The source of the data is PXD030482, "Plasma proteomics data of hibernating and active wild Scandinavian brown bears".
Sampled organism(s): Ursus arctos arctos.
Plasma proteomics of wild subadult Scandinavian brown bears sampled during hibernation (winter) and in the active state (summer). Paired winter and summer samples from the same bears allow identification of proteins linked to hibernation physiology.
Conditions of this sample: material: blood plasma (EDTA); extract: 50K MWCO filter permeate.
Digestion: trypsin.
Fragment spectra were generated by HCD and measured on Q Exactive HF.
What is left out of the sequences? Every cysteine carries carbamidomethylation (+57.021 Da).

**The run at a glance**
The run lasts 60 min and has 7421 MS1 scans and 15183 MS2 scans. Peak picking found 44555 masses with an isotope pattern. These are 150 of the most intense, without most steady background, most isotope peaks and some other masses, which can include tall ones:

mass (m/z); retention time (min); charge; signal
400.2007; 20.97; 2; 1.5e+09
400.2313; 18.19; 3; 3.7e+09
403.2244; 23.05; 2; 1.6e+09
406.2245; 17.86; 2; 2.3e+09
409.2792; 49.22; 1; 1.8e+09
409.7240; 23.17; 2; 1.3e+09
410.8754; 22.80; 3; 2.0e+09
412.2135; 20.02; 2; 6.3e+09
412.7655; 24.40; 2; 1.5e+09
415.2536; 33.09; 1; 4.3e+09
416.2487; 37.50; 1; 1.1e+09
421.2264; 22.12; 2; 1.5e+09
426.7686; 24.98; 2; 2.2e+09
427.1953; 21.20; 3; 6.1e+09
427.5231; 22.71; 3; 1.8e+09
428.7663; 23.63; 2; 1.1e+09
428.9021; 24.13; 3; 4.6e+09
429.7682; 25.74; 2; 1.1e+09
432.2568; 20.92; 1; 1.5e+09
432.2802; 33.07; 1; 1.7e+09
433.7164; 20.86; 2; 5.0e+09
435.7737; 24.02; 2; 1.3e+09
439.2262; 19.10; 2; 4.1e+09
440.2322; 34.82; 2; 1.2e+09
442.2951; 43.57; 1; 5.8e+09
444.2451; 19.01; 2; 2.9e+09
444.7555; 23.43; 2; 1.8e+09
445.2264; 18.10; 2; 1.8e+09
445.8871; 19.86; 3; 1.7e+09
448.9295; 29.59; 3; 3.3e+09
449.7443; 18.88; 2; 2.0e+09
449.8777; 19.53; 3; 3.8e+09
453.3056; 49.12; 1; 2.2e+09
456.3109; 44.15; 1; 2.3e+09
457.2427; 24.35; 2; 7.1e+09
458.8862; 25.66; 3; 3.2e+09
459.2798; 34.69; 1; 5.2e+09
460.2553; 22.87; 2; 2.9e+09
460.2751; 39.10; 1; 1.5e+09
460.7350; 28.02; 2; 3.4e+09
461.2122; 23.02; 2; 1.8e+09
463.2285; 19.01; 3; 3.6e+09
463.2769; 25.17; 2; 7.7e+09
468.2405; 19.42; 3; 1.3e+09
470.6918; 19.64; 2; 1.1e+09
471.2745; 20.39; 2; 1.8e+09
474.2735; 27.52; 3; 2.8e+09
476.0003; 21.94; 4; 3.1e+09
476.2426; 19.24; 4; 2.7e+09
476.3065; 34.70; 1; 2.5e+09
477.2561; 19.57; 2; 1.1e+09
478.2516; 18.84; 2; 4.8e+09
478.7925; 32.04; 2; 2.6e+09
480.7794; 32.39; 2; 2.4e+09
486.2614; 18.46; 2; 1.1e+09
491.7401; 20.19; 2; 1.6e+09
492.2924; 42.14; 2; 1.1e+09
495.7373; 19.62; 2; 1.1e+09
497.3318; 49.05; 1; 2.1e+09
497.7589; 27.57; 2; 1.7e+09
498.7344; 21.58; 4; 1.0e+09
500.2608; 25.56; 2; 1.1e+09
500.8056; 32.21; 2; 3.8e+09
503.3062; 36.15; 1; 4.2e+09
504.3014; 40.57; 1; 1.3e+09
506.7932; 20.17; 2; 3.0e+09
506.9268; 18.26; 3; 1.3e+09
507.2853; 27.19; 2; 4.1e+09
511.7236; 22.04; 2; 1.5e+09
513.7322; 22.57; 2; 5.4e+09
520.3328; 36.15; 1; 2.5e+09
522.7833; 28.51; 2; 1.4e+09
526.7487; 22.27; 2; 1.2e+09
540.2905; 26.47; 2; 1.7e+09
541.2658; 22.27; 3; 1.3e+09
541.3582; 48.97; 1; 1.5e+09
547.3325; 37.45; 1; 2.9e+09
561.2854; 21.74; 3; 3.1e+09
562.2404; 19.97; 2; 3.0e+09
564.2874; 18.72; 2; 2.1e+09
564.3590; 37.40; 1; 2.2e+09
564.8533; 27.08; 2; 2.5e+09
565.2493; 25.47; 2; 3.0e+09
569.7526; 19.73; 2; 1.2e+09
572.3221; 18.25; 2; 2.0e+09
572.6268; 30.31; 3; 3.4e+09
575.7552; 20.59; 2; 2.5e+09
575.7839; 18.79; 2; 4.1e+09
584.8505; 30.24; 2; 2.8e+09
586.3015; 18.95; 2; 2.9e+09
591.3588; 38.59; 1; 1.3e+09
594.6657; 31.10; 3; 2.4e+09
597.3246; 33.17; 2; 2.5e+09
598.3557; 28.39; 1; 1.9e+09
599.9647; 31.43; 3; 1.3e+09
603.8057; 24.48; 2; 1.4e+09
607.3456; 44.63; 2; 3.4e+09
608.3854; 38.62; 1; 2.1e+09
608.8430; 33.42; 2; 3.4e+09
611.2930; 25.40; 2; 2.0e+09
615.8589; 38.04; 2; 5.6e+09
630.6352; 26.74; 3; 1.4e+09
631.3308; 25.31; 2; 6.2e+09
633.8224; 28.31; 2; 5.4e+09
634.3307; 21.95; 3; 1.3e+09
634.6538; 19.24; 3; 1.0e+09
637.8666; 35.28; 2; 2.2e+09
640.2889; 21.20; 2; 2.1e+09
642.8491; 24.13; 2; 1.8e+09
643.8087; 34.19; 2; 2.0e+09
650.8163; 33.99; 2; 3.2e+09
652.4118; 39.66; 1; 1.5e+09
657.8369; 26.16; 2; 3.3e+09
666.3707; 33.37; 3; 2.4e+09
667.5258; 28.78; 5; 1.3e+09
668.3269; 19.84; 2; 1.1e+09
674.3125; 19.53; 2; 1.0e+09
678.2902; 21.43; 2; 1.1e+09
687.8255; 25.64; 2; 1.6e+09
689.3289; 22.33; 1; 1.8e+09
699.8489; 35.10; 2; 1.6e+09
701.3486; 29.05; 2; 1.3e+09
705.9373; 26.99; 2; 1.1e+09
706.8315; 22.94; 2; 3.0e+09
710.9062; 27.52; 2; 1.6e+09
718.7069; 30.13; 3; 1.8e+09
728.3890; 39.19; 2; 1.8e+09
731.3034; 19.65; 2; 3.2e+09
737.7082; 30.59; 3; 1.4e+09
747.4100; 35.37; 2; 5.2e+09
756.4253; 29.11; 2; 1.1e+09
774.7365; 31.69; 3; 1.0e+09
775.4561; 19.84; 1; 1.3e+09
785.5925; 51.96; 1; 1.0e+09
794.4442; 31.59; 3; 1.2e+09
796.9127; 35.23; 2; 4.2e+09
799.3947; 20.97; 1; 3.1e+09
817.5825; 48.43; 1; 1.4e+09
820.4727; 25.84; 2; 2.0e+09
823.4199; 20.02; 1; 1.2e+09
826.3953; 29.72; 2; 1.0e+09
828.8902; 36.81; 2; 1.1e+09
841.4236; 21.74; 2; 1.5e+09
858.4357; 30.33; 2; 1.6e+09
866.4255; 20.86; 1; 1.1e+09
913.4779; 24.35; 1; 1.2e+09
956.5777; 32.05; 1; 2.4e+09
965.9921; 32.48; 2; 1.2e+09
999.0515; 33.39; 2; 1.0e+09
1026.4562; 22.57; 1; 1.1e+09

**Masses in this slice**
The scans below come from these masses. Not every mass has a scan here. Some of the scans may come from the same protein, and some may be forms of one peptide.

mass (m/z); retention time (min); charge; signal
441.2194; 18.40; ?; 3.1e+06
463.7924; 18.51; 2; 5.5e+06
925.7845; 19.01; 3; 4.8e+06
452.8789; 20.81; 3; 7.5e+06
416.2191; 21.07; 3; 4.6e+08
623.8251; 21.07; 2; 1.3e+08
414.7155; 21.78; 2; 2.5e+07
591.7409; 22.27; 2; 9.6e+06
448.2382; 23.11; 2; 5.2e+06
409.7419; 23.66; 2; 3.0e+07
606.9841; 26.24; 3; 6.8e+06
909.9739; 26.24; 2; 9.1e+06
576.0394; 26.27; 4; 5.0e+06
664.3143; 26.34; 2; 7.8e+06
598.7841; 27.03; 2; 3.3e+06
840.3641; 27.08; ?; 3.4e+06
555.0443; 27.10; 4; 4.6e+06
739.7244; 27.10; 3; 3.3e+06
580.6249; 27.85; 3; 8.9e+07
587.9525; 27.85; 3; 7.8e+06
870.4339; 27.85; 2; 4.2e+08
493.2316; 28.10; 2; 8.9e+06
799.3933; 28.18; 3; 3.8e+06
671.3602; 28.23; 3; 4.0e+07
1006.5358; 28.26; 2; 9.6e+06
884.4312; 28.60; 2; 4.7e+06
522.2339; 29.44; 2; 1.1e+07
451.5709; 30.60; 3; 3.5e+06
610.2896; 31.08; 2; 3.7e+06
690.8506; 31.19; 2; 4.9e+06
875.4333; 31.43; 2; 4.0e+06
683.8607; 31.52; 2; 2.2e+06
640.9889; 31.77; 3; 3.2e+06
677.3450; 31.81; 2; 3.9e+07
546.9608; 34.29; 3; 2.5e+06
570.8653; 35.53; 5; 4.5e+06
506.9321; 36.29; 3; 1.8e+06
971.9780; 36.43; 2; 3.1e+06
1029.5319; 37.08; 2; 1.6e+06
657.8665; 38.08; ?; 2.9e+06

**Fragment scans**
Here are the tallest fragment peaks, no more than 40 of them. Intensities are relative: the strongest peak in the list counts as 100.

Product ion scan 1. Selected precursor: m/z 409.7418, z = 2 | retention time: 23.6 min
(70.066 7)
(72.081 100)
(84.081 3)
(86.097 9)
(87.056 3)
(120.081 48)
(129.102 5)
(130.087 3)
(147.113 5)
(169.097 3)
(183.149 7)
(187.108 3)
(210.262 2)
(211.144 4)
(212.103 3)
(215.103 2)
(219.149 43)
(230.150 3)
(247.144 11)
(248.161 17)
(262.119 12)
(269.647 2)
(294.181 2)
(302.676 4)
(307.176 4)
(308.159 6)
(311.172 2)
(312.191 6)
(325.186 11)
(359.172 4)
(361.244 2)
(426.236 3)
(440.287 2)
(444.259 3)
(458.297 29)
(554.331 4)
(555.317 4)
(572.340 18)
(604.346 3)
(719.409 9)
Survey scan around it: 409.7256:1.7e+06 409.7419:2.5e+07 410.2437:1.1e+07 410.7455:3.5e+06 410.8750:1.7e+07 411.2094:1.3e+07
Matches: {"VFNPITK": "99%"}
Labelled peaks:
imm P	70.066
imm V	72.081
imm K-NH3	84.081
imm L/I	86.097
imm N	87.056
imm F	120.081
y1-H2O	129.102
y1-NH3	130.087
y1	147.113
internal PI-CO	183.149
internal PI	211.144
internal NP	212.103
a2	219.149
y2-H2O	230.150
b2	247.144
y2	248.161
internal FN	262.119
internal PIT-H2O	294.181
internal PIT	312.191
internal NPI	325.186
internal FNP	359.172
y3	361.244
internal NPIT	426.236
y4-H2O	440.287
y4	458.297
y5-H2O	554.331
y5-NH3	555.317
y5	572.340
y6	719.409

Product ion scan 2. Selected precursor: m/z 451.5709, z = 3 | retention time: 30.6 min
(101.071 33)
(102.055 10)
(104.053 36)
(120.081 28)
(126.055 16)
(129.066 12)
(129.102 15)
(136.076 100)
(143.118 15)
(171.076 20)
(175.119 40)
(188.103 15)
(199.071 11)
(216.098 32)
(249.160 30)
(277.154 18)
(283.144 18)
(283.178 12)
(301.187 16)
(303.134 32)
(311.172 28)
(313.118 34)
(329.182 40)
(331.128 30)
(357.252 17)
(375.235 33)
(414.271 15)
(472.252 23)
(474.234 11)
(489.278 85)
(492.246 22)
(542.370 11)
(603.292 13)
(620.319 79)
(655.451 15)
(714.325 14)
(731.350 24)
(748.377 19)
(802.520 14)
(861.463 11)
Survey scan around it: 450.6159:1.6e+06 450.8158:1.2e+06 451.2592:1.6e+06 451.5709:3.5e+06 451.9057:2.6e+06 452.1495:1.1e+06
Matches: {"NTLYLQMNSLR": "99%"}
Labelled peaks:
imm Q	101.071
imm M	104.053
imm Y	136.076
y1	175.119
a2	188.103
b2-NH3	199.071
b2	216.098
internal LY-CO	249.160
internal LY	277.154
a3	301.187
b3-H2O	311.172
b3	329.182
y3	375.235
y4-NH3	472.252
b4-H2O	474.234
y4	489.278
b4	492.246
y5-NH3	603.292
y5	620.319
y6-NH3	731.350
y6	748.377
y7	861.463

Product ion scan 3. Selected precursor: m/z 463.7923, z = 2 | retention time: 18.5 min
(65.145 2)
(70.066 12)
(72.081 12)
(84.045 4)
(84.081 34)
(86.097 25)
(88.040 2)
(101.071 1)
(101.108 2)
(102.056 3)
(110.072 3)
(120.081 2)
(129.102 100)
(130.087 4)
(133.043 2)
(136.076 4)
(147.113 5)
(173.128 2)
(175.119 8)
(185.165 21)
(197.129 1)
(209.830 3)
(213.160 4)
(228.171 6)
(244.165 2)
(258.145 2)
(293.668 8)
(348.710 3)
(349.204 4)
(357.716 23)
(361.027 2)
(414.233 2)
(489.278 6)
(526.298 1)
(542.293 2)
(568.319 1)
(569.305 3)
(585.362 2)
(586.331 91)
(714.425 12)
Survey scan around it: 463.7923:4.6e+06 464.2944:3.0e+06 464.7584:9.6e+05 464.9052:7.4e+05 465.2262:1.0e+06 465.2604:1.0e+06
Matches: {"LVKPGGSLR": "98%"}
Labelled peaks:
imm P	70.066
imm V	72.081
imm K-NH3	84.081
imm L/I	86.097
imm K	101.108
y1	175.119
a2	185.165
b2	213.160
internal VK	228.171
internal GSL	258.145
y6^2	293.668
y7-H2O^2	348.710
y7-NH3^2	349.204
y7^2	357.716
y5	489.278
y6-H2O	568.319
y6-NH3	569.305
y6	586.331
y7	714.425

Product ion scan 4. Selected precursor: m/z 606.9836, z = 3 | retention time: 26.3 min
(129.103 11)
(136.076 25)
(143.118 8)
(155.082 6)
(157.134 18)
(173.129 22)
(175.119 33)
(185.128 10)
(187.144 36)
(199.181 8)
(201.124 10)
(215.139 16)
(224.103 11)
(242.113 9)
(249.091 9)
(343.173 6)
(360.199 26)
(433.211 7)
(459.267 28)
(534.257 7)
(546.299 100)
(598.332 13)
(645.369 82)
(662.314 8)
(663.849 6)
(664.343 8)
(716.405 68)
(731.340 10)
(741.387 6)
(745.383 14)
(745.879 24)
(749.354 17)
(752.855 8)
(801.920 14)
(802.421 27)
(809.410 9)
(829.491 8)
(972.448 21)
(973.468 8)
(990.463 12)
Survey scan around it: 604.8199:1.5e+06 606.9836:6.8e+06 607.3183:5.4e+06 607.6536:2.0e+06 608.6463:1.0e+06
Matches: {"AITM(+15.99)TQSPGSLAVSVGQR": "99%"}
Labelled peaks:
internal PG	155.082
a2	157.134
internal SL-CO	173.129
y1	175.119
b2	185.128
internal IT-CO	187.144
internal SL	201.124
internal IT	215.139
internal SPG-H2O	224.103
internal SPG	242.113
internal TM(+15.99)	249.091
y3-NH3	343.173
y3	360.199
b4	433.211
y4	459.267
b5	534.257
y5	546.299
y6	645.369
b6	662.314
y7	716.405
b7-H2O	731.340
b7	749.354
y16-NH3^2	809.410
y8	829.491
b10-H2O	972.448
b10	990.463

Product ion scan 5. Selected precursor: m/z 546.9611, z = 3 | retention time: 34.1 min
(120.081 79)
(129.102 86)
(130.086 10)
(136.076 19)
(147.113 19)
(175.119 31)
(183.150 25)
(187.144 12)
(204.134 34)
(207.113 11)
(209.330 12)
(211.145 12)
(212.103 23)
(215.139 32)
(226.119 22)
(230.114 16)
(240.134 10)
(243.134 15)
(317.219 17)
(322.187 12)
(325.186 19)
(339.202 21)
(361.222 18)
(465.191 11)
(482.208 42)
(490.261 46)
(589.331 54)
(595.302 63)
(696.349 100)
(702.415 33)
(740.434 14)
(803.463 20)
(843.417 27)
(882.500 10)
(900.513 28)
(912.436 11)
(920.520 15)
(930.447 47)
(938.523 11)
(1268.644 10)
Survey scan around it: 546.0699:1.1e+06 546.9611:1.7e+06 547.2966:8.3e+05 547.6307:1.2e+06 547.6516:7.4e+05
Matches: {"LEKPLQSFTLCFR": "99%"}
Labelled peaks:
imm F	120.081
y1	175.119
a2	215.139
b2	243.134
y2	322.187
internal PLQ	339.202
y3-NH3	465.191
y4	595.302
y5	696.349
y6	843.417
y7-H2O	912.436
y7	930.447
y10	1268.644

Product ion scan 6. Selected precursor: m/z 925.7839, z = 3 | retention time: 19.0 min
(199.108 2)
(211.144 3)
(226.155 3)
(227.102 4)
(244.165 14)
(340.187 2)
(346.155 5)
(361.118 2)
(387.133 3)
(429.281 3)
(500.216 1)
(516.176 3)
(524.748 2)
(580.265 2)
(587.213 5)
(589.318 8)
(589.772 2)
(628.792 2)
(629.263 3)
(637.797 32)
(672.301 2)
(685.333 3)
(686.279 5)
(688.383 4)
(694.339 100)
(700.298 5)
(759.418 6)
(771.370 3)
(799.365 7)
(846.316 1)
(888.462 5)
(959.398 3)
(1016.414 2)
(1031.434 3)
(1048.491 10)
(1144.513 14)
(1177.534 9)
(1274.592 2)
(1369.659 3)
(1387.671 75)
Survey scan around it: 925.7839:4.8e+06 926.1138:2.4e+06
Matches: none found

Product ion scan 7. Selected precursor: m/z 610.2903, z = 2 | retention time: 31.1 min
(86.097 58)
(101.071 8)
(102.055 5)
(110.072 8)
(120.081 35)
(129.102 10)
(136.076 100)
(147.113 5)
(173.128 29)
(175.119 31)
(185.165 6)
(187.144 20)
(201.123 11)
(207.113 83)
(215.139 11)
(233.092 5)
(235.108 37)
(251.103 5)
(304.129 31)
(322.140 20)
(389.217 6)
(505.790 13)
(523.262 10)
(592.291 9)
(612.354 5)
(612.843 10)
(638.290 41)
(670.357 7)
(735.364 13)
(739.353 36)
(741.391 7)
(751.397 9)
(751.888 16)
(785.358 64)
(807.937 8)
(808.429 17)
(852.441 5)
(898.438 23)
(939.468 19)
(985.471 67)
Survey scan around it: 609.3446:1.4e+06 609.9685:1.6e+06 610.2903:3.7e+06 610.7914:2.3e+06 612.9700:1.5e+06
Matches: {"AYSLFS(+27.99)YNAR": "90%"}
Labelled peaks:
imm L/I	86.097
imm F	120.081
imm Y	136.076
internal SL-CO	173.128
y1	175.119
internal SL	201.123
a2	207.113
internal YS-H2O	233.092
b2	235.108
internal YS	251.103
b3-H2O	304.129
b3	322.140
y4	523.262
y5	638.290
y6	785.358
y7	898.438
y8	985.471

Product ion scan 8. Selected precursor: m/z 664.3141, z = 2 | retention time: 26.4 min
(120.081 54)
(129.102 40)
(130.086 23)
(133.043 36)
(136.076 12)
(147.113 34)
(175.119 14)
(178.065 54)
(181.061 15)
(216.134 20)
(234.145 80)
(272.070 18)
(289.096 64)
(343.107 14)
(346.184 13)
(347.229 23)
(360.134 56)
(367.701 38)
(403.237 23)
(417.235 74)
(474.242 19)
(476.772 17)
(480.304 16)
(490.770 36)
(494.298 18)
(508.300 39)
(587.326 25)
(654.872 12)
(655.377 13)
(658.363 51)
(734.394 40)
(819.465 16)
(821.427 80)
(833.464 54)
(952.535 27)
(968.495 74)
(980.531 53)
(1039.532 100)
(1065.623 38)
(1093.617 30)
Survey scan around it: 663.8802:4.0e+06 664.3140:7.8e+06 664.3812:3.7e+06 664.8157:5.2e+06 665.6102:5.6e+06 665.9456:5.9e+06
Matches: {"CQAFYALQGNR": "99%"}
Labelled peaks:
imm F	120.081
a1	133.043
imm Y	136.076
y1	175.119
b2-NH3	272.070
b2	289.096
b3-NH3	343.107
y3	346.184
b3	360.134
y4	474.242
y5	587.326
y6	658.363
y7	821.427
y8	968.495
y9	1039.532
Apparently also in the isolation window: RTHLPEVFLSK, charge 2, m/z 663.88; its peaks: y1 147.113, y2 234.145, y3 347.229, y4 494.298, b4 508.300, b6 734.394, y7 819.465, b7 833.464, b8 980.531, b9 1093.617

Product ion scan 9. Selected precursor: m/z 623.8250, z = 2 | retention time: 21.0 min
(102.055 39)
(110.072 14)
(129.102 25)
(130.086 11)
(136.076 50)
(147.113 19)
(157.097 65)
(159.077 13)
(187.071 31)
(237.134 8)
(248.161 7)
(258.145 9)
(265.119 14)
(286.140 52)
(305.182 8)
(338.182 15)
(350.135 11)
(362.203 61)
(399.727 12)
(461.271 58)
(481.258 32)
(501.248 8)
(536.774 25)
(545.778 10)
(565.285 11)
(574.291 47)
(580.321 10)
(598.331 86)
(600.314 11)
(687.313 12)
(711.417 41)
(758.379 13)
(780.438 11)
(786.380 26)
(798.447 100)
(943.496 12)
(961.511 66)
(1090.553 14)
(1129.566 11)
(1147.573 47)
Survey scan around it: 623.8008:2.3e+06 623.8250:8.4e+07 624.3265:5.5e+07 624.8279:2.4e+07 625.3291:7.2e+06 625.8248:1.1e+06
Matches: {"VGEYSLHVGGTK": "99%"}
Labelled peaks:
imm E	102.055
imm H	110.072
a2	129.102
y1-NH3	130.086
imm Y	136.076
y1	147.113
b2	157.097
internal GT	159.077
internal GE	187.071
internal HV	237.134
y2	248.161
a3	258.145
b3	286.140
y3	305.182
internal SLH	338.182
internal GEY	350.135
y4	362.203
y8^2	399.727
y5	461.271
y9^2	481.258
internal YSLH	501.248
y10-H2O^2	536.774
y10^2	545.778
y11-H2O^2	565.285
y11^2	574.291
y6-H2O	580.321
y6	598.331
y7	711.417
a7	758.379
y8-H2O	780.438
b7	786.380
y8	798.447
y9-H2O	943.496
y9	961.511
y10	1090.553
y11-H2O	1129.566
y11	1147.573

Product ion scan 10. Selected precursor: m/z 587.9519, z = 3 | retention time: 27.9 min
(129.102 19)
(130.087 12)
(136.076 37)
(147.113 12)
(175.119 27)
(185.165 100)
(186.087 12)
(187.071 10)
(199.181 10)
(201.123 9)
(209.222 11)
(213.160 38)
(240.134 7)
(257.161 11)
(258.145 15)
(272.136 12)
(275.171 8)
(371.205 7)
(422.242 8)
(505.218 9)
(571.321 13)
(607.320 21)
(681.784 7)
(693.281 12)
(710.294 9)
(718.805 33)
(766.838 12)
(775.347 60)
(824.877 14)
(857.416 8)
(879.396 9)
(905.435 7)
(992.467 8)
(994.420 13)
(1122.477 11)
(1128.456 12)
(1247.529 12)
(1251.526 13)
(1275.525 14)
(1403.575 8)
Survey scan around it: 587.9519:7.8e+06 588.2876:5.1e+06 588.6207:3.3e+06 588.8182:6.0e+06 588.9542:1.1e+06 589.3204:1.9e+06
Matches: {"IVLGQEQDSYGGAFQK with a sodium ion in place of a proton (+21.982 Da) (unlocalised)": "90%"}
Labelled peaks:
y1-H2O	129.102
y1-NH3	130.087
imm Y	136.076
y1	147.113
a2	185.165
internal GQ	186.087
b2	213.160
y2-H2O	257.161
y2-NH3	258.145
y2	275.171
y3	422.242
y6	607.320
y12-NH3^2	681.784
y13-NH3^2	710.294
y13^2	718.805
y14-NH3^2	766.838
y14^2	775.347
y15^2	824.877
y8	857.416
b8	905.435
b9	992.467
y9	994.420
y10	1122.477
y11	1251.526

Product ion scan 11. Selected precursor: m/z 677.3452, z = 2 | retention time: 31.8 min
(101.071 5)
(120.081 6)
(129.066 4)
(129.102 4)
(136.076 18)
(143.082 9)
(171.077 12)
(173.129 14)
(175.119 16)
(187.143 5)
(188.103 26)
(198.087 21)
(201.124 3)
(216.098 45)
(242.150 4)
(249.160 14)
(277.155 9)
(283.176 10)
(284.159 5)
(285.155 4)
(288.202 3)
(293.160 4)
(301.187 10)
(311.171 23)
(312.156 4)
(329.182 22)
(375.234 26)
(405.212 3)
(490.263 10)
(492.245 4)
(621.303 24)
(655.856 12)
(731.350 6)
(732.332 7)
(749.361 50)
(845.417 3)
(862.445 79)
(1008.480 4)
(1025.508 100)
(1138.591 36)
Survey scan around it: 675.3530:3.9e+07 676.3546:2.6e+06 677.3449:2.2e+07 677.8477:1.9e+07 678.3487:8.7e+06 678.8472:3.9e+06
Relative to scan 2, this peptide measures about 0.98 Da heavier. Recurring here: scan 2's b2, b3, b4, y1 and y3. Shifted by that mass: that scan's y4 to 490.263, y5 to 621.303, y6 to 749.361, y7 to 862.445.
Matches: {"NTLYLQMN(+0.98)SLR": "99%"}
Labelled peaks:
imm Q	101.071
imm Y	136.076
internal SL-CO	173.129
y1	175.119
a2	188.103
b2-H2O	198.087
internal SL	201.124
b2	216.098
internal LQ	242.150
internal LY-CO	249.160
internal LY	277.155
y2	288.202
a3	301.187
b3-H2O	311.171
b3-NH3	312.156
b3	329.182
y3	375.234
internal YLQ	405.212
y4	490.263
b4	492.245
y5	621.303
y6-H2O	731.350
y6-NH3	732.332
y6	749.361
y7-NH3	845.417
y7	862.445
y8-NH3	1008.480
y8	1025.508
y9	1138.591

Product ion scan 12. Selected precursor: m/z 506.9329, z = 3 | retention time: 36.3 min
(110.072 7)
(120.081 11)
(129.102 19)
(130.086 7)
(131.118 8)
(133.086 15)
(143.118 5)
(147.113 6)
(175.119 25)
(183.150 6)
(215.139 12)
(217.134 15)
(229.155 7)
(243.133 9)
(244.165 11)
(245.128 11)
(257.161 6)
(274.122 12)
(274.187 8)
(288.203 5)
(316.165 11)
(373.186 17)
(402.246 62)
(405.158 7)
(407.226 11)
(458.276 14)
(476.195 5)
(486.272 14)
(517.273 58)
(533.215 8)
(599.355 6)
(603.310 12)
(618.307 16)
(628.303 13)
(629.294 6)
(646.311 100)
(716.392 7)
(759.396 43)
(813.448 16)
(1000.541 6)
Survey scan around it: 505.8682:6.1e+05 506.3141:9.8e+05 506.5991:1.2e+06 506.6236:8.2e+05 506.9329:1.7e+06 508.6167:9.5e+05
Matches: {"ICPFAGILEN(+0.98)GAVR isolated at M+1": "65%"}
Labelled peaks:
imm F	120.081
y1	175.119
internal LE-CO	215.139
internal PF-CO	217.134
internal LE	243.133
internal PF	245.128
y2-NH3	257.161
b2	274.122
y2	274.187
internal PFA	316.165
internal PFAG	373.186
y4	402.246
internal CPF	405.158
internal CPFA	476.195
internal PFAGI	486.272
y5	517.273
internal PFAGIL	599.355
y6-NH3	629.294
p^2	759.396
y10	1000.541

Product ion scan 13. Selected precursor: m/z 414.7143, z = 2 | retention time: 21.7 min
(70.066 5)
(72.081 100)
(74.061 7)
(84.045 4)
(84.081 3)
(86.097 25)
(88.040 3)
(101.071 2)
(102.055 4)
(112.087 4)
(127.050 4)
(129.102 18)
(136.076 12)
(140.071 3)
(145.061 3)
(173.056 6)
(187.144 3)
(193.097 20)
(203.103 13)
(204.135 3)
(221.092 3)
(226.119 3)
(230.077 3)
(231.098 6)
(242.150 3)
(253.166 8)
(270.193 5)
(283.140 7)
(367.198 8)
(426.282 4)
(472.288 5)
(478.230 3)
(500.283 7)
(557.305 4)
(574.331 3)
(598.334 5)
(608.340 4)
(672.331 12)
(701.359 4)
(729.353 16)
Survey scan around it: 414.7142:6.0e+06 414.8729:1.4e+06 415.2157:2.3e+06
Matches: {"(+26.02)-DAAQELR": "20%", "GYLQYGK": "15%"}
Labelled peaks (first sequence):
imm E-H2O	84.045
imm L/I	86.097
imm D	88.040
imm Q	101.071
imm E	102.055
imm R-NH3	112.087
y2-H2O	270.193
y5-H2O	598.334

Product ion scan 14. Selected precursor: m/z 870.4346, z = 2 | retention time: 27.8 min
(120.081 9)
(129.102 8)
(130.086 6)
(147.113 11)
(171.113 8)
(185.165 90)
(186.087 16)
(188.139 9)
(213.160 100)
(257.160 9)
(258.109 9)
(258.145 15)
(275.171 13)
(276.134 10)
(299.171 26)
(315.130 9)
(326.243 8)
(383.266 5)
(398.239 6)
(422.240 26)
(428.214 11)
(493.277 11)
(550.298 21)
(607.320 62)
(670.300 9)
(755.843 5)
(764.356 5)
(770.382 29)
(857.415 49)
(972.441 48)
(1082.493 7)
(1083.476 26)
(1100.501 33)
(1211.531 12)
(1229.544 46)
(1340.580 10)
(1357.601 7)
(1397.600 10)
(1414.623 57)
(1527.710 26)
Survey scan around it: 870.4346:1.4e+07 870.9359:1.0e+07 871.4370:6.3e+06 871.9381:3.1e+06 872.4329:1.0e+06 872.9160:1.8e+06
Against scan 10, this peptide measures about 21.98 Da lighter. The peaks in common include that scan's b2, y1, y2, y3, y6 and y8. Shifted by that mass, divided by the ion's charge: that scan's y9 to 972.441, y10 to 1100.501, y11 to 1229.544, y14^2 to 764.356.
Matches: {"IVLGQEQDSYGGAFQK": "99%"}
Labelled peaks:
imm F	120.081
y1-H2O	129.102
y1-NH3	130.086
y1	147.113
internal LG	171.113
a2	185.165
internal GQ	186.087
b2	213.160
y2-H2O	257.160
internal QE	258.109
y2-NH3	258.145
y2	275.171
internal FQ	276.134
internal LGQ	299.171
internal GQE	315.130
b3	326.243
b4	383.266
internal VLGQ	398.239
y3	422.240
internal LGQE	428.214
y4	493.277
y5	550.298
y6	607.320
y12-H2O^2	670.300
y14-NH3^2	755.843
y14^2	764.356
y7	770.382
y8	857.415
y9	972.441
y10-H2O	1082.493
y10-NH3	1083.476
y10	1100.501
y11-H2O	1211.531
y11	1229.544
y12-NH3	1340.580
y12	1357.601
y13-NH3	1397.600
y13	1414.623
y14	1527.710

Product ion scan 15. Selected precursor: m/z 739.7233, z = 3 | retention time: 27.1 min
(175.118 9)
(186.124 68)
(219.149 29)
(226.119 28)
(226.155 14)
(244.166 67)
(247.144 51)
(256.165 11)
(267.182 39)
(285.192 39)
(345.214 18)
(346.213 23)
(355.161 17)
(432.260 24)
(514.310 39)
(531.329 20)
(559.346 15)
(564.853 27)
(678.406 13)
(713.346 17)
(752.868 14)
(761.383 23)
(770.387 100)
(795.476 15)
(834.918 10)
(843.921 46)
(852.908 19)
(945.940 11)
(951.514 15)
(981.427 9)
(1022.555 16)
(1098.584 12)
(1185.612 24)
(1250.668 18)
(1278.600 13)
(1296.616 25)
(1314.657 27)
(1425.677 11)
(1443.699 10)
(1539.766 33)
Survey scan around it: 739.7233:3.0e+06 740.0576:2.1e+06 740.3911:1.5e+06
Matches: {"GKVFVFPQESSTDHVTLTPK": "99%"}
Labelled peaks:
b2	186.124
internal VF-CO	219.149
internal PQ	226.119
y2-H2O	226.155
y2	244.166
internal VF	247.144
b3-H2O	267.182
b3	285.192
y3	345.214
internal VFV	346.213
internal PQE	355.161
b4	432.260
b5	531.329
y5	559.346
y13-NH3^2	713.346
y14-H2O^2	761.383
y14^2	770.387
y7	795.476
y15-H2O^2	834.918
y15^2	843.921
y10	1098.584
y11	1185.612
y12	1314.657
y13-NH3	1425.677
y14	1539.766

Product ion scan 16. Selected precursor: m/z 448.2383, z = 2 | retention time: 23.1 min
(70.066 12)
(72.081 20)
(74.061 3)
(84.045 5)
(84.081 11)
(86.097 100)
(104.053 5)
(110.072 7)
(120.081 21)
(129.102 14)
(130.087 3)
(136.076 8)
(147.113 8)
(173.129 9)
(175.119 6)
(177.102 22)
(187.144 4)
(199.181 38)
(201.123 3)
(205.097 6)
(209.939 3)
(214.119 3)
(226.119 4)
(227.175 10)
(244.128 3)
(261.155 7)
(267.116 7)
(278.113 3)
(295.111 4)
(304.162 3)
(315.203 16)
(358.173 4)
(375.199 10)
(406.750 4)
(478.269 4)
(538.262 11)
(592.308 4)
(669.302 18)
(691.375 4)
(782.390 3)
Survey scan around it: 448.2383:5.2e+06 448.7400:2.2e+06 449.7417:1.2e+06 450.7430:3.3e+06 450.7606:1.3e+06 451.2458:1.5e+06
Matches: {"GFVNYPAK": "90%"}
Labelled peaks:
imm P	70.066
imm V	72.081
imm K-NH3	84.081
imm F	120.081
y1-H2O	129.102
y1-NH3	130.087
imm Y	136.076
y1	147.113
a2	177.102
y2-NH3	201.123
b2	205.097
b3	304.162
y3	315.203
y4	478.269
y5	592.308
y6	691.375

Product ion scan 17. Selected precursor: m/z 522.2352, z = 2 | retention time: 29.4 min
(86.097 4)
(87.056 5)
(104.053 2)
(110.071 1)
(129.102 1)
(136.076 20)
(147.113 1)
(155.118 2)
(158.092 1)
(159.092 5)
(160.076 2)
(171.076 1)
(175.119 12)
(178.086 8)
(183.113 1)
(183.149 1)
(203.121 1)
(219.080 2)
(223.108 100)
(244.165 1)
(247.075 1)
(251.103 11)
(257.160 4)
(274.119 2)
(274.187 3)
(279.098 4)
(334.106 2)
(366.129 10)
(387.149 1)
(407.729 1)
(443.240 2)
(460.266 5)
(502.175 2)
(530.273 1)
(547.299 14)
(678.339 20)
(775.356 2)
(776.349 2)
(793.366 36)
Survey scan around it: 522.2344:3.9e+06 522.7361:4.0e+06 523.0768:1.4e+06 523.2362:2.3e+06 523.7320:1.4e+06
Matches: {"SYDMSWVR": "99%"}
Labelled peaks:
imm M	104.053
imm Y	136.076
y1-NH3	158.092
imm W	159.092
y1	175.119
internal MS	219.080
a2	223.108
internal DM	247.075
b2	251.103
y2-NH3	257.160
internal SW	274.119
y2	274.187
internal YD	279.098
internal DMS	334.106
b3	366.129
y3-NH3	443.240
y3	460.266
y4-NH3	530.273
y4	547.299
y5	678.339
y6-H2O	775.356
y6	793.366

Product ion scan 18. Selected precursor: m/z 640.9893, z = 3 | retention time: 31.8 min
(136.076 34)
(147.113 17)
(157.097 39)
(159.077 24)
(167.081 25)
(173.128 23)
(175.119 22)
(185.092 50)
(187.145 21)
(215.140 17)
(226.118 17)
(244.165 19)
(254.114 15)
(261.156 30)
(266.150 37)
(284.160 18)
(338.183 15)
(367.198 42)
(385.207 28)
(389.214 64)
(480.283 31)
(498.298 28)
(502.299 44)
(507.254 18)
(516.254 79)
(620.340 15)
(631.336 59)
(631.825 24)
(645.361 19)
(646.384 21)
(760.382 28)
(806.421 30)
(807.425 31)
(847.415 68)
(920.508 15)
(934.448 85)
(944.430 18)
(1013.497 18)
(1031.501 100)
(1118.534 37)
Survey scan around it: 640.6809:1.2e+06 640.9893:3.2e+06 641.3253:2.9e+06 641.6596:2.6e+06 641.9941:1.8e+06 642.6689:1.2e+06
Matches: {"SAPSVTLFSPSSEELGANK": "75%"}
Labelled peaks:
y1	147.113
internal PS-CO	157.097
b2	159.077
internal PS-H2O	167.081
internal PS	185.092
internal TL-CO	187.145
internal TL	215.140
y2	261.156
internal PSV-H2O	266.150
internal PSV	284.160
internal PSVT	385.207
y4	389.214
y5	502.299
y10-H2O^2	507.254
y10^2	516.254
y6	631.336
internal PSVTLF	645.361
y7	760.382
y8	847.415
y9	934.448
y10-H2O	1013.497
y10	1031.501
y11	1118.534

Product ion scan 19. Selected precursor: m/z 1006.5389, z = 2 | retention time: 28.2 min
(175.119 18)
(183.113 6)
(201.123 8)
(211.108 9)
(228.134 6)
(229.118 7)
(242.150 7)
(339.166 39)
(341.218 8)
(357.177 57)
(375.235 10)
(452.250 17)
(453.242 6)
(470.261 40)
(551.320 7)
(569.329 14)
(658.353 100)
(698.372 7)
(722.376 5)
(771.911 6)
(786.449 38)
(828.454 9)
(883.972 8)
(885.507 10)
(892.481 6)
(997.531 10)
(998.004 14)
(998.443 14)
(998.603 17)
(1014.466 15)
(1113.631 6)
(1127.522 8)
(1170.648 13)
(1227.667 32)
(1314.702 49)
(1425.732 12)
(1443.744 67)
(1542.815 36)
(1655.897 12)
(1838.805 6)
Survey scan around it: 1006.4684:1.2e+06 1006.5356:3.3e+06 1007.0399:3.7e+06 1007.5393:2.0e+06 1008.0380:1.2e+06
Matches: {"EVQLVESEGDLVKPGGSLR": "90%"}
Labelled peaks:
y1	175.119
a2	201.123
b2-H2O	211.108
internal VQ	228.134
b2	229.118
internal QL	242.150
b3-H2O	339.166
internal VQL	341.218
b3	357.177
y3	375.235
b4-H2O	452.250
b4	470.261
b5-H2O	551.320
b5	569.329
b6	698.372
y14^2	722.376
y15^2	771.911
y16^2	828.454
y17-NH3^2	883.972
y17^2	892.481
p-H2O^2	997.531
y12	1227.667
y13	1314.702
y14-H2O	1425.732
y14	1443.744
y15	1542.815
y16	1655.897

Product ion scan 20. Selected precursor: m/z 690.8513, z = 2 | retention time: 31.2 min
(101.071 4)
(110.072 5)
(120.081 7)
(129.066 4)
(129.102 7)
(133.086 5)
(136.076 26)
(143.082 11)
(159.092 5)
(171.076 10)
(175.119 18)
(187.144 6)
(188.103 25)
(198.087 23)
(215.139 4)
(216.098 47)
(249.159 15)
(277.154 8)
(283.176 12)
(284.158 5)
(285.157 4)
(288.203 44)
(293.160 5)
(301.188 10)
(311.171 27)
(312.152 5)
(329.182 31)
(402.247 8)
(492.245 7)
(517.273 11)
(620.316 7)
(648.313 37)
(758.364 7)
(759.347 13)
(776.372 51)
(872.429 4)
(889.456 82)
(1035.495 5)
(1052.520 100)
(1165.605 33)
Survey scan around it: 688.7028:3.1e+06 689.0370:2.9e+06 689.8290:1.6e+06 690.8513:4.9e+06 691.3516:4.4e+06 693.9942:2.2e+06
Compared with scan 2, the neutral mass is about 28.00 Da heavier. Shared peaks include scan 2's b2, b3, b4 and y1. Shifted by that mass: that scan's y4 to 517.273, y5 to 648.313, y6 to 776.372, y7 to 889.456.
Matches: {"NTLYLQMNS(+27.99)LR": "85%"}
Labelled peaks:
imm Q	101.071
imm Y	136.076
y1	175.119
internal TL-CO	187.144
a2	188.103
b2-H2O	198.087
internal TL	215.139
b2	216.098
internal LY-CO	249.159
internal LY	277.154
y2	288.203
a3	301.188
b3-H2O	311.171
b3-NH3	312.152
b3	329.182
b4	492.245
y4	517.273
y5	648.313
y6-H2O	758.364
y6-NH3	759.347
y6	776.372
y7-NH3	872.429
y7	889.456
y8-NH3	1035.495
y8	1052.520
y9	1165.605

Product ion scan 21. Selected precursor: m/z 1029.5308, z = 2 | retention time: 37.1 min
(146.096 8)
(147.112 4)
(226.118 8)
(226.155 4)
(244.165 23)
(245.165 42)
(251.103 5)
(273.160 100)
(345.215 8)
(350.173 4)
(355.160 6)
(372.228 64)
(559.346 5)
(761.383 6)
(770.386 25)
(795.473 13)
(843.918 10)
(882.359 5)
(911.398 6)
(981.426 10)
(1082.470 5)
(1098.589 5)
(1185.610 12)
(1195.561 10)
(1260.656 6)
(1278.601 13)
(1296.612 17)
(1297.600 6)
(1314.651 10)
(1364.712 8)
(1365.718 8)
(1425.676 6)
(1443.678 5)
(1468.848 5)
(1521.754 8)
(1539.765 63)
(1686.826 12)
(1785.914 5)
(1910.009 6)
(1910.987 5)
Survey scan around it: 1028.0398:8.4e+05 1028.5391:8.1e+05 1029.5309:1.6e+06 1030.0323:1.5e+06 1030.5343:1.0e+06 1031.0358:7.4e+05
Relative to scan 15, the neutral mass is about 159.10 Da lighter. Recurring here: that scan's y5, y7, y10, y11, y12, y14, y14^2 and y15^2. Shifted by that mass: that scan's b4 to 273.160 (b2 here), b5 to 372.228 (b3 here).
Matches: {"(+26.02)-VFVFPQESSTDHVTLTPK": "85%"}
Labelled peaks:
y1	147.112
internal PQ	226.118
y2-H2O	226.155
y2	244.165
a2	245.165
b2	273.160
y3	345.215
internal PQE	355.160
b3	372.228
y5	559.346
y14-H2O^2	761.383
y14^2	770.386
y7	795.473
y15^2	843.918
y10	1098.589
y11	1185.610
y12	1314.651
y13-NH3	1425.676
y14-H2O	1521.754
y14	1539.765
y15	1686.826
y16	1785.914

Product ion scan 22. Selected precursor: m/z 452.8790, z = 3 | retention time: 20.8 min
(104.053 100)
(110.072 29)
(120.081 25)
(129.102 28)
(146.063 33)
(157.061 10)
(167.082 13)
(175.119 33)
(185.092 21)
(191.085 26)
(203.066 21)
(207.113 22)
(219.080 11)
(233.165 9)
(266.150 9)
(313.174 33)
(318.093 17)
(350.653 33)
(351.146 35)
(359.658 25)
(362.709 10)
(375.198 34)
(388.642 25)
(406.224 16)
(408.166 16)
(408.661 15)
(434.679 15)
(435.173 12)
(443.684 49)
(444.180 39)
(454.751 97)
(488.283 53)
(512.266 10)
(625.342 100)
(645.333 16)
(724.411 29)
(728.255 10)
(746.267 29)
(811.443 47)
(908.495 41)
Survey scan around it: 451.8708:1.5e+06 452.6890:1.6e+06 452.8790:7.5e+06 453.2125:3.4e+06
Matches: {"MSDDPSVHLAER": "99%"}
Labelled peaks:
imm M	104.053
imm H	110.072
internal PS-H2O	167.082
y1	175.119
internal PS	185.092
a2	191.085
internal SD	203.066
b2	219.080
y5^2	313.174
internal SDD	318.093
y6^2	362.709
y3	375.198
y7^2	406.224
b8^2	435.173
y8^2	454.751
y4	488.283
y9^2	512.266
y5	625.342
y6	724.411
y7	811.443
y8	908.495

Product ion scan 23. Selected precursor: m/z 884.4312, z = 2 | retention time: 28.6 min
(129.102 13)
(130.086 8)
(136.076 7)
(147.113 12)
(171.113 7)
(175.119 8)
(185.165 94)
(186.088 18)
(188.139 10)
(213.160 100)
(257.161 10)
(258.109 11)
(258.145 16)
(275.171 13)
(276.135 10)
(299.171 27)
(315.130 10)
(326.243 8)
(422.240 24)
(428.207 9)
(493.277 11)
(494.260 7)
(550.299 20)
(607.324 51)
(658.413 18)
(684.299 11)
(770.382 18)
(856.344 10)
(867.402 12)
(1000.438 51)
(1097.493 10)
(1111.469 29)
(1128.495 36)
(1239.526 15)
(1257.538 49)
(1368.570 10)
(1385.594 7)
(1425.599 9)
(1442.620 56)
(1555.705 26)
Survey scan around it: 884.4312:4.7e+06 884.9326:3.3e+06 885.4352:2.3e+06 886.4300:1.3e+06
Relative to scan 14, this peptide measures about 27.99 Da heavier. Shared peaks include that scan's b3, y1, y2, y3, y4, y5, y6 and y7. Moved by the same mass: that scan's y9 to 1000.438, y10 to 1128.495, y11 to 1257.538, y12 to 1385.594, y13 to 1442.620.
Matches: {"IVLGQEQDS(+27.99)YGGAFQK": "90%"}
Labelled peaks:
y1-H2O	129.102
y1-NH3	130.086
imm Y	136.076
y1	147.113
internal LG	171.113
a2	185.165
internal GQ	186.088
b2	213.160
y2-H2O	257.161
internal QE	258.109
y2-NH3	258.145
y2	275.171
internal FQ	276.135
internal LGQ	299.171
internal GQE	315.130
b3	326.243
y3	422.240
y4	493.277
y5	550.299
y6	607.324
y12-H2O^2	684.299
y7	770.382
y8-H2O	867.402
y9	1000.438
y10-NH3	1111.469
y10	1128.495
y11-H2O	1239.526
y11	1257.538
y12-NH3	1368.570
y12	1385.594
y13-NH3	1425.599
y13	1442.620
y14	1555.705

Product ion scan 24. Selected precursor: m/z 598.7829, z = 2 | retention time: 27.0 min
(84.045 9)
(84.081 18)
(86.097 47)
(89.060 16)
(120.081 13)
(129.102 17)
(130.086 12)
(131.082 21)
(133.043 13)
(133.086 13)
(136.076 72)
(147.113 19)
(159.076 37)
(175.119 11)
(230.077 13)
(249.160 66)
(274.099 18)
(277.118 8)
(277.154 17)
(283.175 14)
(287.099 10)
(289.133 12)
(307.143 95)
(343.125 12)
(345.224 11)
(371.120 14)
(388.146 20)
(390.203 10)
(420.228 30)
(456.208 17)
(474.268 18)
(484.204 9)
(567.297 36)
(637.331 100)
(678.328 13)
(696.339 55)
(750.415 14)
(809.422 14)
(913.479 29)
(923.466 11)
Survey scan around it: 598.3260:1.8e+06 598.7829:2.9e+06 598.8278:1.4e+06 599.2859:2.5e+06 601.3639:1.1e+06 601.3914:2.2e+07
Matches: {"TGDNIEFICK": "99%"}
Labelled peaks:
imm E-H2O	84.045
imm K-NH3	84.081
imm L/I	86.097
imm F	120.081
y1-H2O	129.102
y1-NH3	130.086
a2	131.082
imm C(cam)	133.043
y1	147.113
b2	159.076
internal DN	230.077
internal EF	277.118
internal GDN	287.099
y2-H2O	289.133
y2	307.143
b4-NH3	371.120
b4	388.146
internal IEF	390.203
y3	420.228
b5-NH3	484.204
y4	567.297
y5-H2O	678.328
y5	696.339
y6	809.422
y7	923.466

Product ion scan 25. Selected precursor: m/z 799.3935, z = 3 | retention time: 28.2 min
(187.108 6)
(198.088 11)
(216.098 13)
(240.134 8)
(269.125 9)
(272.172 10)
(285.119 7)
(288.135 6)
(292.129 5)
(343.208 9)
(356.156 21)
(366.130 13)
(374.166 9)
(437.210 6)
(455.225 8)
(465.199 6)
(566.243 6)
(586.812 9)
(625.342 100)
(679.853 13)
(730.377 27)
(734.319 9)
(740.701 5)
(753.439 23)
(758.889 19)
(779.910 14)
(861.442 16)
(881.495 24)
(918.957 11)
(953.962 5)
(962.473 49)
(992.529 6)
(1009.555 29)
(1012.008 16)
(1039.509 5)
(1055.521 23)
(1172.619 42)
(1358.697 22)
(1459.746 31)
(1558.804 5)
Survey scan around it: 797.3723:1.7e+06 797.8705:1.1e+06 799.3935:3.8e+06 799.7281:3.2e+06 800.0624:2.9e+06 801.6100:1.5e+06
Matches: {"ASQSVSSYLN(+0.98)WYQQKPGQAPR": "90%"}
Labelled peaks:
internal SV	187.108
internal SQ-H2O	198.088
internal SQ	216.098
b3-H2O	269.125
y2	272.172
internal YQ	292.129
y3	343.208
b4-H2O	356.156
b4	374.166
b5-H2O	455.225
y10^2	586.812
y6	625.342
y11^2	679.853
y7	753.439
y8	881.495
y15^2	918.957
y16-NH3^2	953.962
y16^2	962.473
y9-NH3	992.529
y9	1009.555
y17^2	1012.008
y18^2	1055.521
y10	1172.619
y11	1358.697

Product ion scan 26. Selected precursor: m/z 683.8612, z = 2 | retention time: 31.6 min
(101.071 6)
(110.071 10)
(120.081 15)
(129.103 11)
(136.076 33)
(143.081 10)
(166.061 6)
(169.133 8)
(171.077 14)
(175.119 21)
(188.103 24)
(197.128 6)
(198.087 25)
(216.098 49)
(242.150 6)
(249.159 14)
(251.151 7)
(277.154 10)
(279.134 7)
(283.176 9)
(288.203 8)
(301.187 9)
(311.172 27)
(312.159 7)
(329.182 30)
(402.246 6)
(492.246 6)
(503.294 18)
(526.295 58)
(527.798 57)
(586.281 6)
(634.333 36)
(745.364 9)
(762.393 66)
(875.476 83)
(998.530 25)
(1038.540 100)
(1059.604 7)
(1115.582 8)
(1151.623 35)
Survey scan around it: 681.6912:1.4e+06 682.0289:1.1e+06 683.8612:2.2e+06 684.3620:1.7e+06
Matches: unassigned

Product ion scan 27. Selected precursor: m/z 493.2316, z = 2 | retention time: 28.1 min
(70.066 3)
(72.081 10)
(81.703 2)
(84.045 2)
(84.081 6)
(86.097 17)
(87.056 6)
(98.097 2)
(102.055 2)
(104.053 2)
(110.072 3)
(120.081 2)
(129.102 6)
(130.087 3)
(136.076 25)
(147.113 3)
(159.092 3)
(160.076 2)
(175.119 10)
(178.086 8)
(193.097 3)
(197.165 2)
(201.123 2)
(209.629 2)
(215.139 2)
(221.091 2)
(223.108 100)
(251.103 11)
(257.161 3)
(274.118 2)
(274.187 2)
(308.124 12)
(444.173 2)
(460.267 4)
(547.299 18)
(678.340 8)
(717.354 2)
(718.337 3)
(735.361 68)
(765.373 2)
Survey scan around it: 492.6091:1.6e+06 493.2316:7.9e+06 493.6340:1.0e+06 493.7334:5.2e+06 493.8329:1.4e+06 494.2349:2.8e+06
Matches: {"SYGMSWVR": "99%"}
Labelled peaks:
imm V	72.081
imm M	104.053
imm Y	136.076
imm W	159.092
y1	175.119
internal YG-CO	193.097
internal YG	221.091
a2	223.108
b2	251.103
y2-NH3	257.161
internal SW	274.118
y2	274.187
b3	308.124
y3	460.267
y4	547.299
y5	678.340
y6-H2O	717.354
y6-NH3	718.337
y6	735.361

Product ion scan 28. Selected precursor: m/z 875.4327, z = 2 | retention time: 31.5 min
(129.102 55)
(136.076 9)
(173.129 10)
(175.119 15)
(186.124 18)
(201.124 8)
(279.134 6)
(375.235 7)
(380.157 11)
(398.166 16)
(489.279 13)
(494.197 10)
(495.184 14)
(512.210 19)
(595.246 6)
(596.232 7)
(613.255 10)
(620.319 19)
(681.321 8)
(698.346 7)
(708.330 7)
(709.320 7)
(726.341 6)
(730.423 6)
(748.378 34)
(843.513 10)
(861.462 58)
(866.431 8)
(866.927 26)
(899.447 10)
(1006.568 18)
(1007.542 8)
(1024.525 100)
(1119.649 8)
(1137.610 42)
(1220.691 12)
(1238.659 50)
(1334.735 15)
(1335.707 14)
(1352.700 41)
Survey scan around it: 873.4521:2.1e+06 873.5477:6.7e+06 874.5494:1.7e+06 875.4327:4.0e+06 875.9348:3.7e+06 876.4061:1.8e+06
Compared with scan 2, this peptide measures about 397.16 Da heavier. Recurring here: that scan's y1, y3, y4, y5, y6 and y7. Shifted by that mass: that scan's b2 to 613.255 (b6 here), b3 to 726.341 (b7 here).
Matches: {"DN(-17.03)GKNTLYLQMNSLR": "60%"}
Labelled peaks:
imm Y	136.076
internal SL-CO	173.129
y1	175.119
internal GK	186.124
internal SL	201.124
y3	375.235
b4-H2O	380.157
b4	398.166
y4	489.279
b5-H2O	494.197
b5-NH3	495.184
b5	512.210
b6-H2O	595.246
b6-NH3	596.232
b6	613.255
y5	620.319
a7	698.346
b7-H2O	708.330
b7-NH3	709.320
b7	726.341
y6	748.378
y7	861.462
p-H2O^2	866.431
p-NH3^2	866.927
y8	1024.525
y9	1137.610
y10	1238.659
y11	1352.700

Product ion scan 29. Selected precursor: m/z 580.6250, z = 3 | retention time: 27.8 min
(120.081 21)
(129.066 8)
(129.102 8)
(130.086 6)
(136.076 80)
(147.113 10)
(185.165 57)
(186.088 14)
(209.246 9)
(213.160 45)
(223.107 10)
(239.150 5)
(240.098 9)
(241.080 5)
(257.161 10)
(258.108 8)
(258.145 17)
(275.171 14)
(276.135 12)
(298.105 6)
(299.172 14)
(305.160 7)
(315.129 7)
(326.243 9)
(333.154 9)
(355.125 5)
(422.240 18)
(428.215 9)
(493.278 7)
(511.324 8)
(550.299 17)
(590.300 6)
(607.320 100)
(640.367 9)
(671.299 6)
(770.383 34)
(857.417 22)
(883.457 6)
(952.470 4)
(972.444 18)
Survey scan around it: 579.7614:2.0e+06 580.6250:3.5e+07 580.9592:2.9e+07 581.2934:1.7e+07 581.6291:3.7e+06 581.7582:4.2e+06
The same neutral mass as scan 14, in a different charge state and at about the same time. The peaks in common include scan 14's y2, y3, y4, y5, y6, y7, y8 and y9.
Matches: {"IVLGQEQDSYGGAFQK": "99%"}
Labelled peaks:
imm F	120.081
internal GA	129.066
y1-H2O	129.102
y1-NH3	130.086
imm Y	136.076
y1	147.113
a2	185.165
internal GQ	186.088
b2	213.160
internal QE-H2O	240.098
y2-H2O	257.161
internal QE	258.108
y2-NH3	258.145
y2	275.171
internal FQ	276.135
internal LGQ	299.172
internal GQE	315.129
b3	326.243
internal GGAF	333.154
y3	422.240
internal LGQE	428.215
y4	493.278
b5	511.324
y5	550.299
y6	607.320
b6	640.367
y7	770.383
y8	857.417
b8	883.457
b9-H2O	952.470
y9	972.444

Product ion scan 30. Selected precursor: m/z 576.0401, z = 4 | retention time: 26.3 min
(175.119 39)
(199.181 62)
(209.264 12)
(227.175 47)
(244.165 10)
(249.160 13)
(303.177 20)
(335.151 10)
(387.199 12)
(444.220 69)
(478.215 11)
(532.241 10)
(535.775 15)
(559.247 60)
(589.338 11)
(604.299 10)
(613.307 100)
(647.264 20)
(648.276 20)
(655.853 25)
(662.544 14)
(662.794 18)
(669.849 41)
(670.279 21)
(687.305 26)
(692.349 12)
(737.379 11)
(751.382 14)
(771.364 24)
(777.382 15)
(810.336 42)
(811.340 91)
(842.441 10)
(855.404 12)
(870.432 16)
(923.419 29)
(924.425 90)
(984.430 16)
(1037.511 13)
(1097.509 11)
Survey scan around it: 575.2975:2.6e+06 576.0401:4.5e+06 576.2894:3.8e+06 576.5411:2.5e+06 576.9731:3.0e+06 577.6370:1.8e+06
Matches: {"KLISVDTEHSDIYLQN(+0.98)GPDR": "90%"}
Labelled peaks:
y1	175.119
y6-H2O^2	335.151
y3	387.199
y4	444.220
y5	559.247
b11-H2O^2	604.299
b11^2	613.307
b12^2	669.849
y6-NH3	670.279
y6	687.305
b13^2	751.382

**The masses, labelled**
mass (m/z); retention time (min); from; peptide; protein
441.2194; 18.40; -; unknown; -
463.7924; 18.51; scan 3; LVKPGGSLR; Ig-like domain-containing protein (A0A452Q8Q7)
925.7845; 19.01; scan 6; unknown; -
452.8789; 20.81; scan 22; MSDDPSVHLAER; ferroxidase (A0A452QU26)
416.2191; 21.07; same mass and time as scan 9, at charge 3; VGEYSLHVGGTK; APCS
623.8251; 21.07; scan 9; VGEYSLHVGGTK; APCS
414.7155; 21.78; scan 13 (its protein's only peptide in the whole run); (+26.02)-DAAQELR (only a guess); ANGPTL8, if the peptide is right (rests on one peptide)
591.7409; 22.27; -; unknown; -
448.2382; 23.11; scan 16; GFVNYPAK; APOH
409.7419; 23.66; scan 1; VFNPITK; ferroxidase (A0A452QU26)
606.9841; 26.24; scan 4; AITM(+15.99)TQSPGSLAVSVGQR; Ig-like domain-containing protein (A0A452TS32)
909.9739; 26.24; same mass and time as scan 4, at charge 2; AITM(+15.99)TQSPGSLAVSVGQR; Ig-like domain-containing protein (A0A452TS32)
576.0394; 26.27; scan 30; KLISVDTEHSDIYLQN(+0.98)GPDR; ferroxidase (A0A452QU26)
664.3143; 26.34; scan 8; CQAFYALQGNR; LOW QUALITY PROTEIN: complement factor H-like (A0A384CM87)
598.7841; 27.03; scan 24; TGDNIEFICK; LOW QUALITY PROTEIN: complement factor H-like (A0A384CM87)
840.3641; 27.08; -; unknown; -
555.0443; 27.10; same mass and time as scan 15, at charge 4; GKVFVFPQESSTDHVTLTPK; APCS
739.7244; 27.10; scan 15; GKVFVFPQESSTDHVTLTPK; APCS
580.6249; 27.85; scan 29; IVLGQEQDSYGGAFQK; APCS
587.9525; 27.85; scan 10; IVLGQEQDSYGGAFQK with a sodium ion in place of a proton (+21.982 Da); the site is not settled; APCS
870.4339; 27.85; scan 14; IVLGQEQDSYGGAFQK; APCS
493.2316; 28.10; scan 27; SYGMSWVR; Ig-like domain-containing protein (A0A452Q8Q7)
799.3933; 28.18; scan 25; ASQSVSSYLN(+0.98)WYQQKPGQAPR; a variant or close relative of Ig-like domain-containing protein (A0A452TS32)
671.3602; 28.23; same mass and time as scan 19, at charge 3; EVQLVESEGDLVKPGGSLR; a variant or close relative of Ig-like domain-containing protein (A0A452Q8Q7)
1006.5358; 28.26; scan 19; EVQLVESEGDLVKPGGSLR; a variant or close relative of Ig-like domain-containing protein (A0A452Q8Q7)
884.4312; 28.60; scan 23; IVLGQEQDS(+27.99)YGGAFQK; APCS
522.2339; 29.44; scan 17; SYDMSWVR; a variant or close relative of Ig-like domain-containing protein (A0A452Q8Q7)
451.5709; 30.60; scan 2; NTLYLQMNSLR; Ig-like domain-containing protein (A0A452Q8Q7)
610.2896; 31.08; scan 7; AYSLFS(+27.99)YNAR; APCS
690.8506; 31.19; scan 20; NTLYLQMNS(+27.99)LR; Ig-like domain-containing protein (A0A452Q8Q7)
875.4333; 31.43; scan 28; DN(-17.03)GKNTLYLQMNSLR (uncertain); Ig-like domain-containing protein (A0A452Q8Q7), if the peptide is right
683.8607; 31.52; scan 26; unknown; -
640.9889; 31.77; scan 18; SAPSVTLFSPSSEELGANK (uncertain); -
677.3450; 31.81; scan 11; NTLYLQMN(+0.98)SLR; Ig-like domain-containing protein (A0A452Q8Q7)
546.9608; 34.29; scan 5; LEKPLQSFTLCFR; APCS
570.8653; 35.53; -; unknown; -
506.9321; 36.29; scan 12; ICPFAGILEN(+0.98)GAVR isolated at M+1 (uncertain); APOH, if the peptide is right
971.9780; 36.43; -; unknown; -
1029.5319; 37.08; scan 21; (+26.02)-VFVFPQESSTDHVTLTPK; APCS
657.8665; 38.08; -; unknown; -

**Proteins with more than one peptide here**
- Scans 1, 22 and 30: 3 peptides of ferroxidase (CP, A0A452QU26, Ursus americanus). These scans cover residues 42-61, 712-723 and 898-904 of its 1056 residues.
- Scans 2, 3, 11, 17, 19, 20 and 27: 5 peptides of Ig-like domain-containing protein (A0A452Q8Q7, Ursus americanus) or of its close relatives. Scan 28 may belong here too.
- Scans 4 and 25: 2 peptides of Ig-like domain-containing protein (A0A452TS32, Ursus maritimus) or of its close relatives.
- Scans 5, 7, 9, 10, 14, 15, 21, 23 and 29: 6 peptides of Pentraxin family member (APCS, A0A452RBJ4, Ursus americanus). These scans cover residues 25-57, 65-74, 87-98 and 150-165 of its 224 residues.
- Scans 8 and 24: 2 peptides of LOW QUALITY PROTEIN: complement factor H-like (LOC103669361, A0A384CM87, Ursus maritimus). These scans cover residues 661-671 and 716-725 of its 756 residues.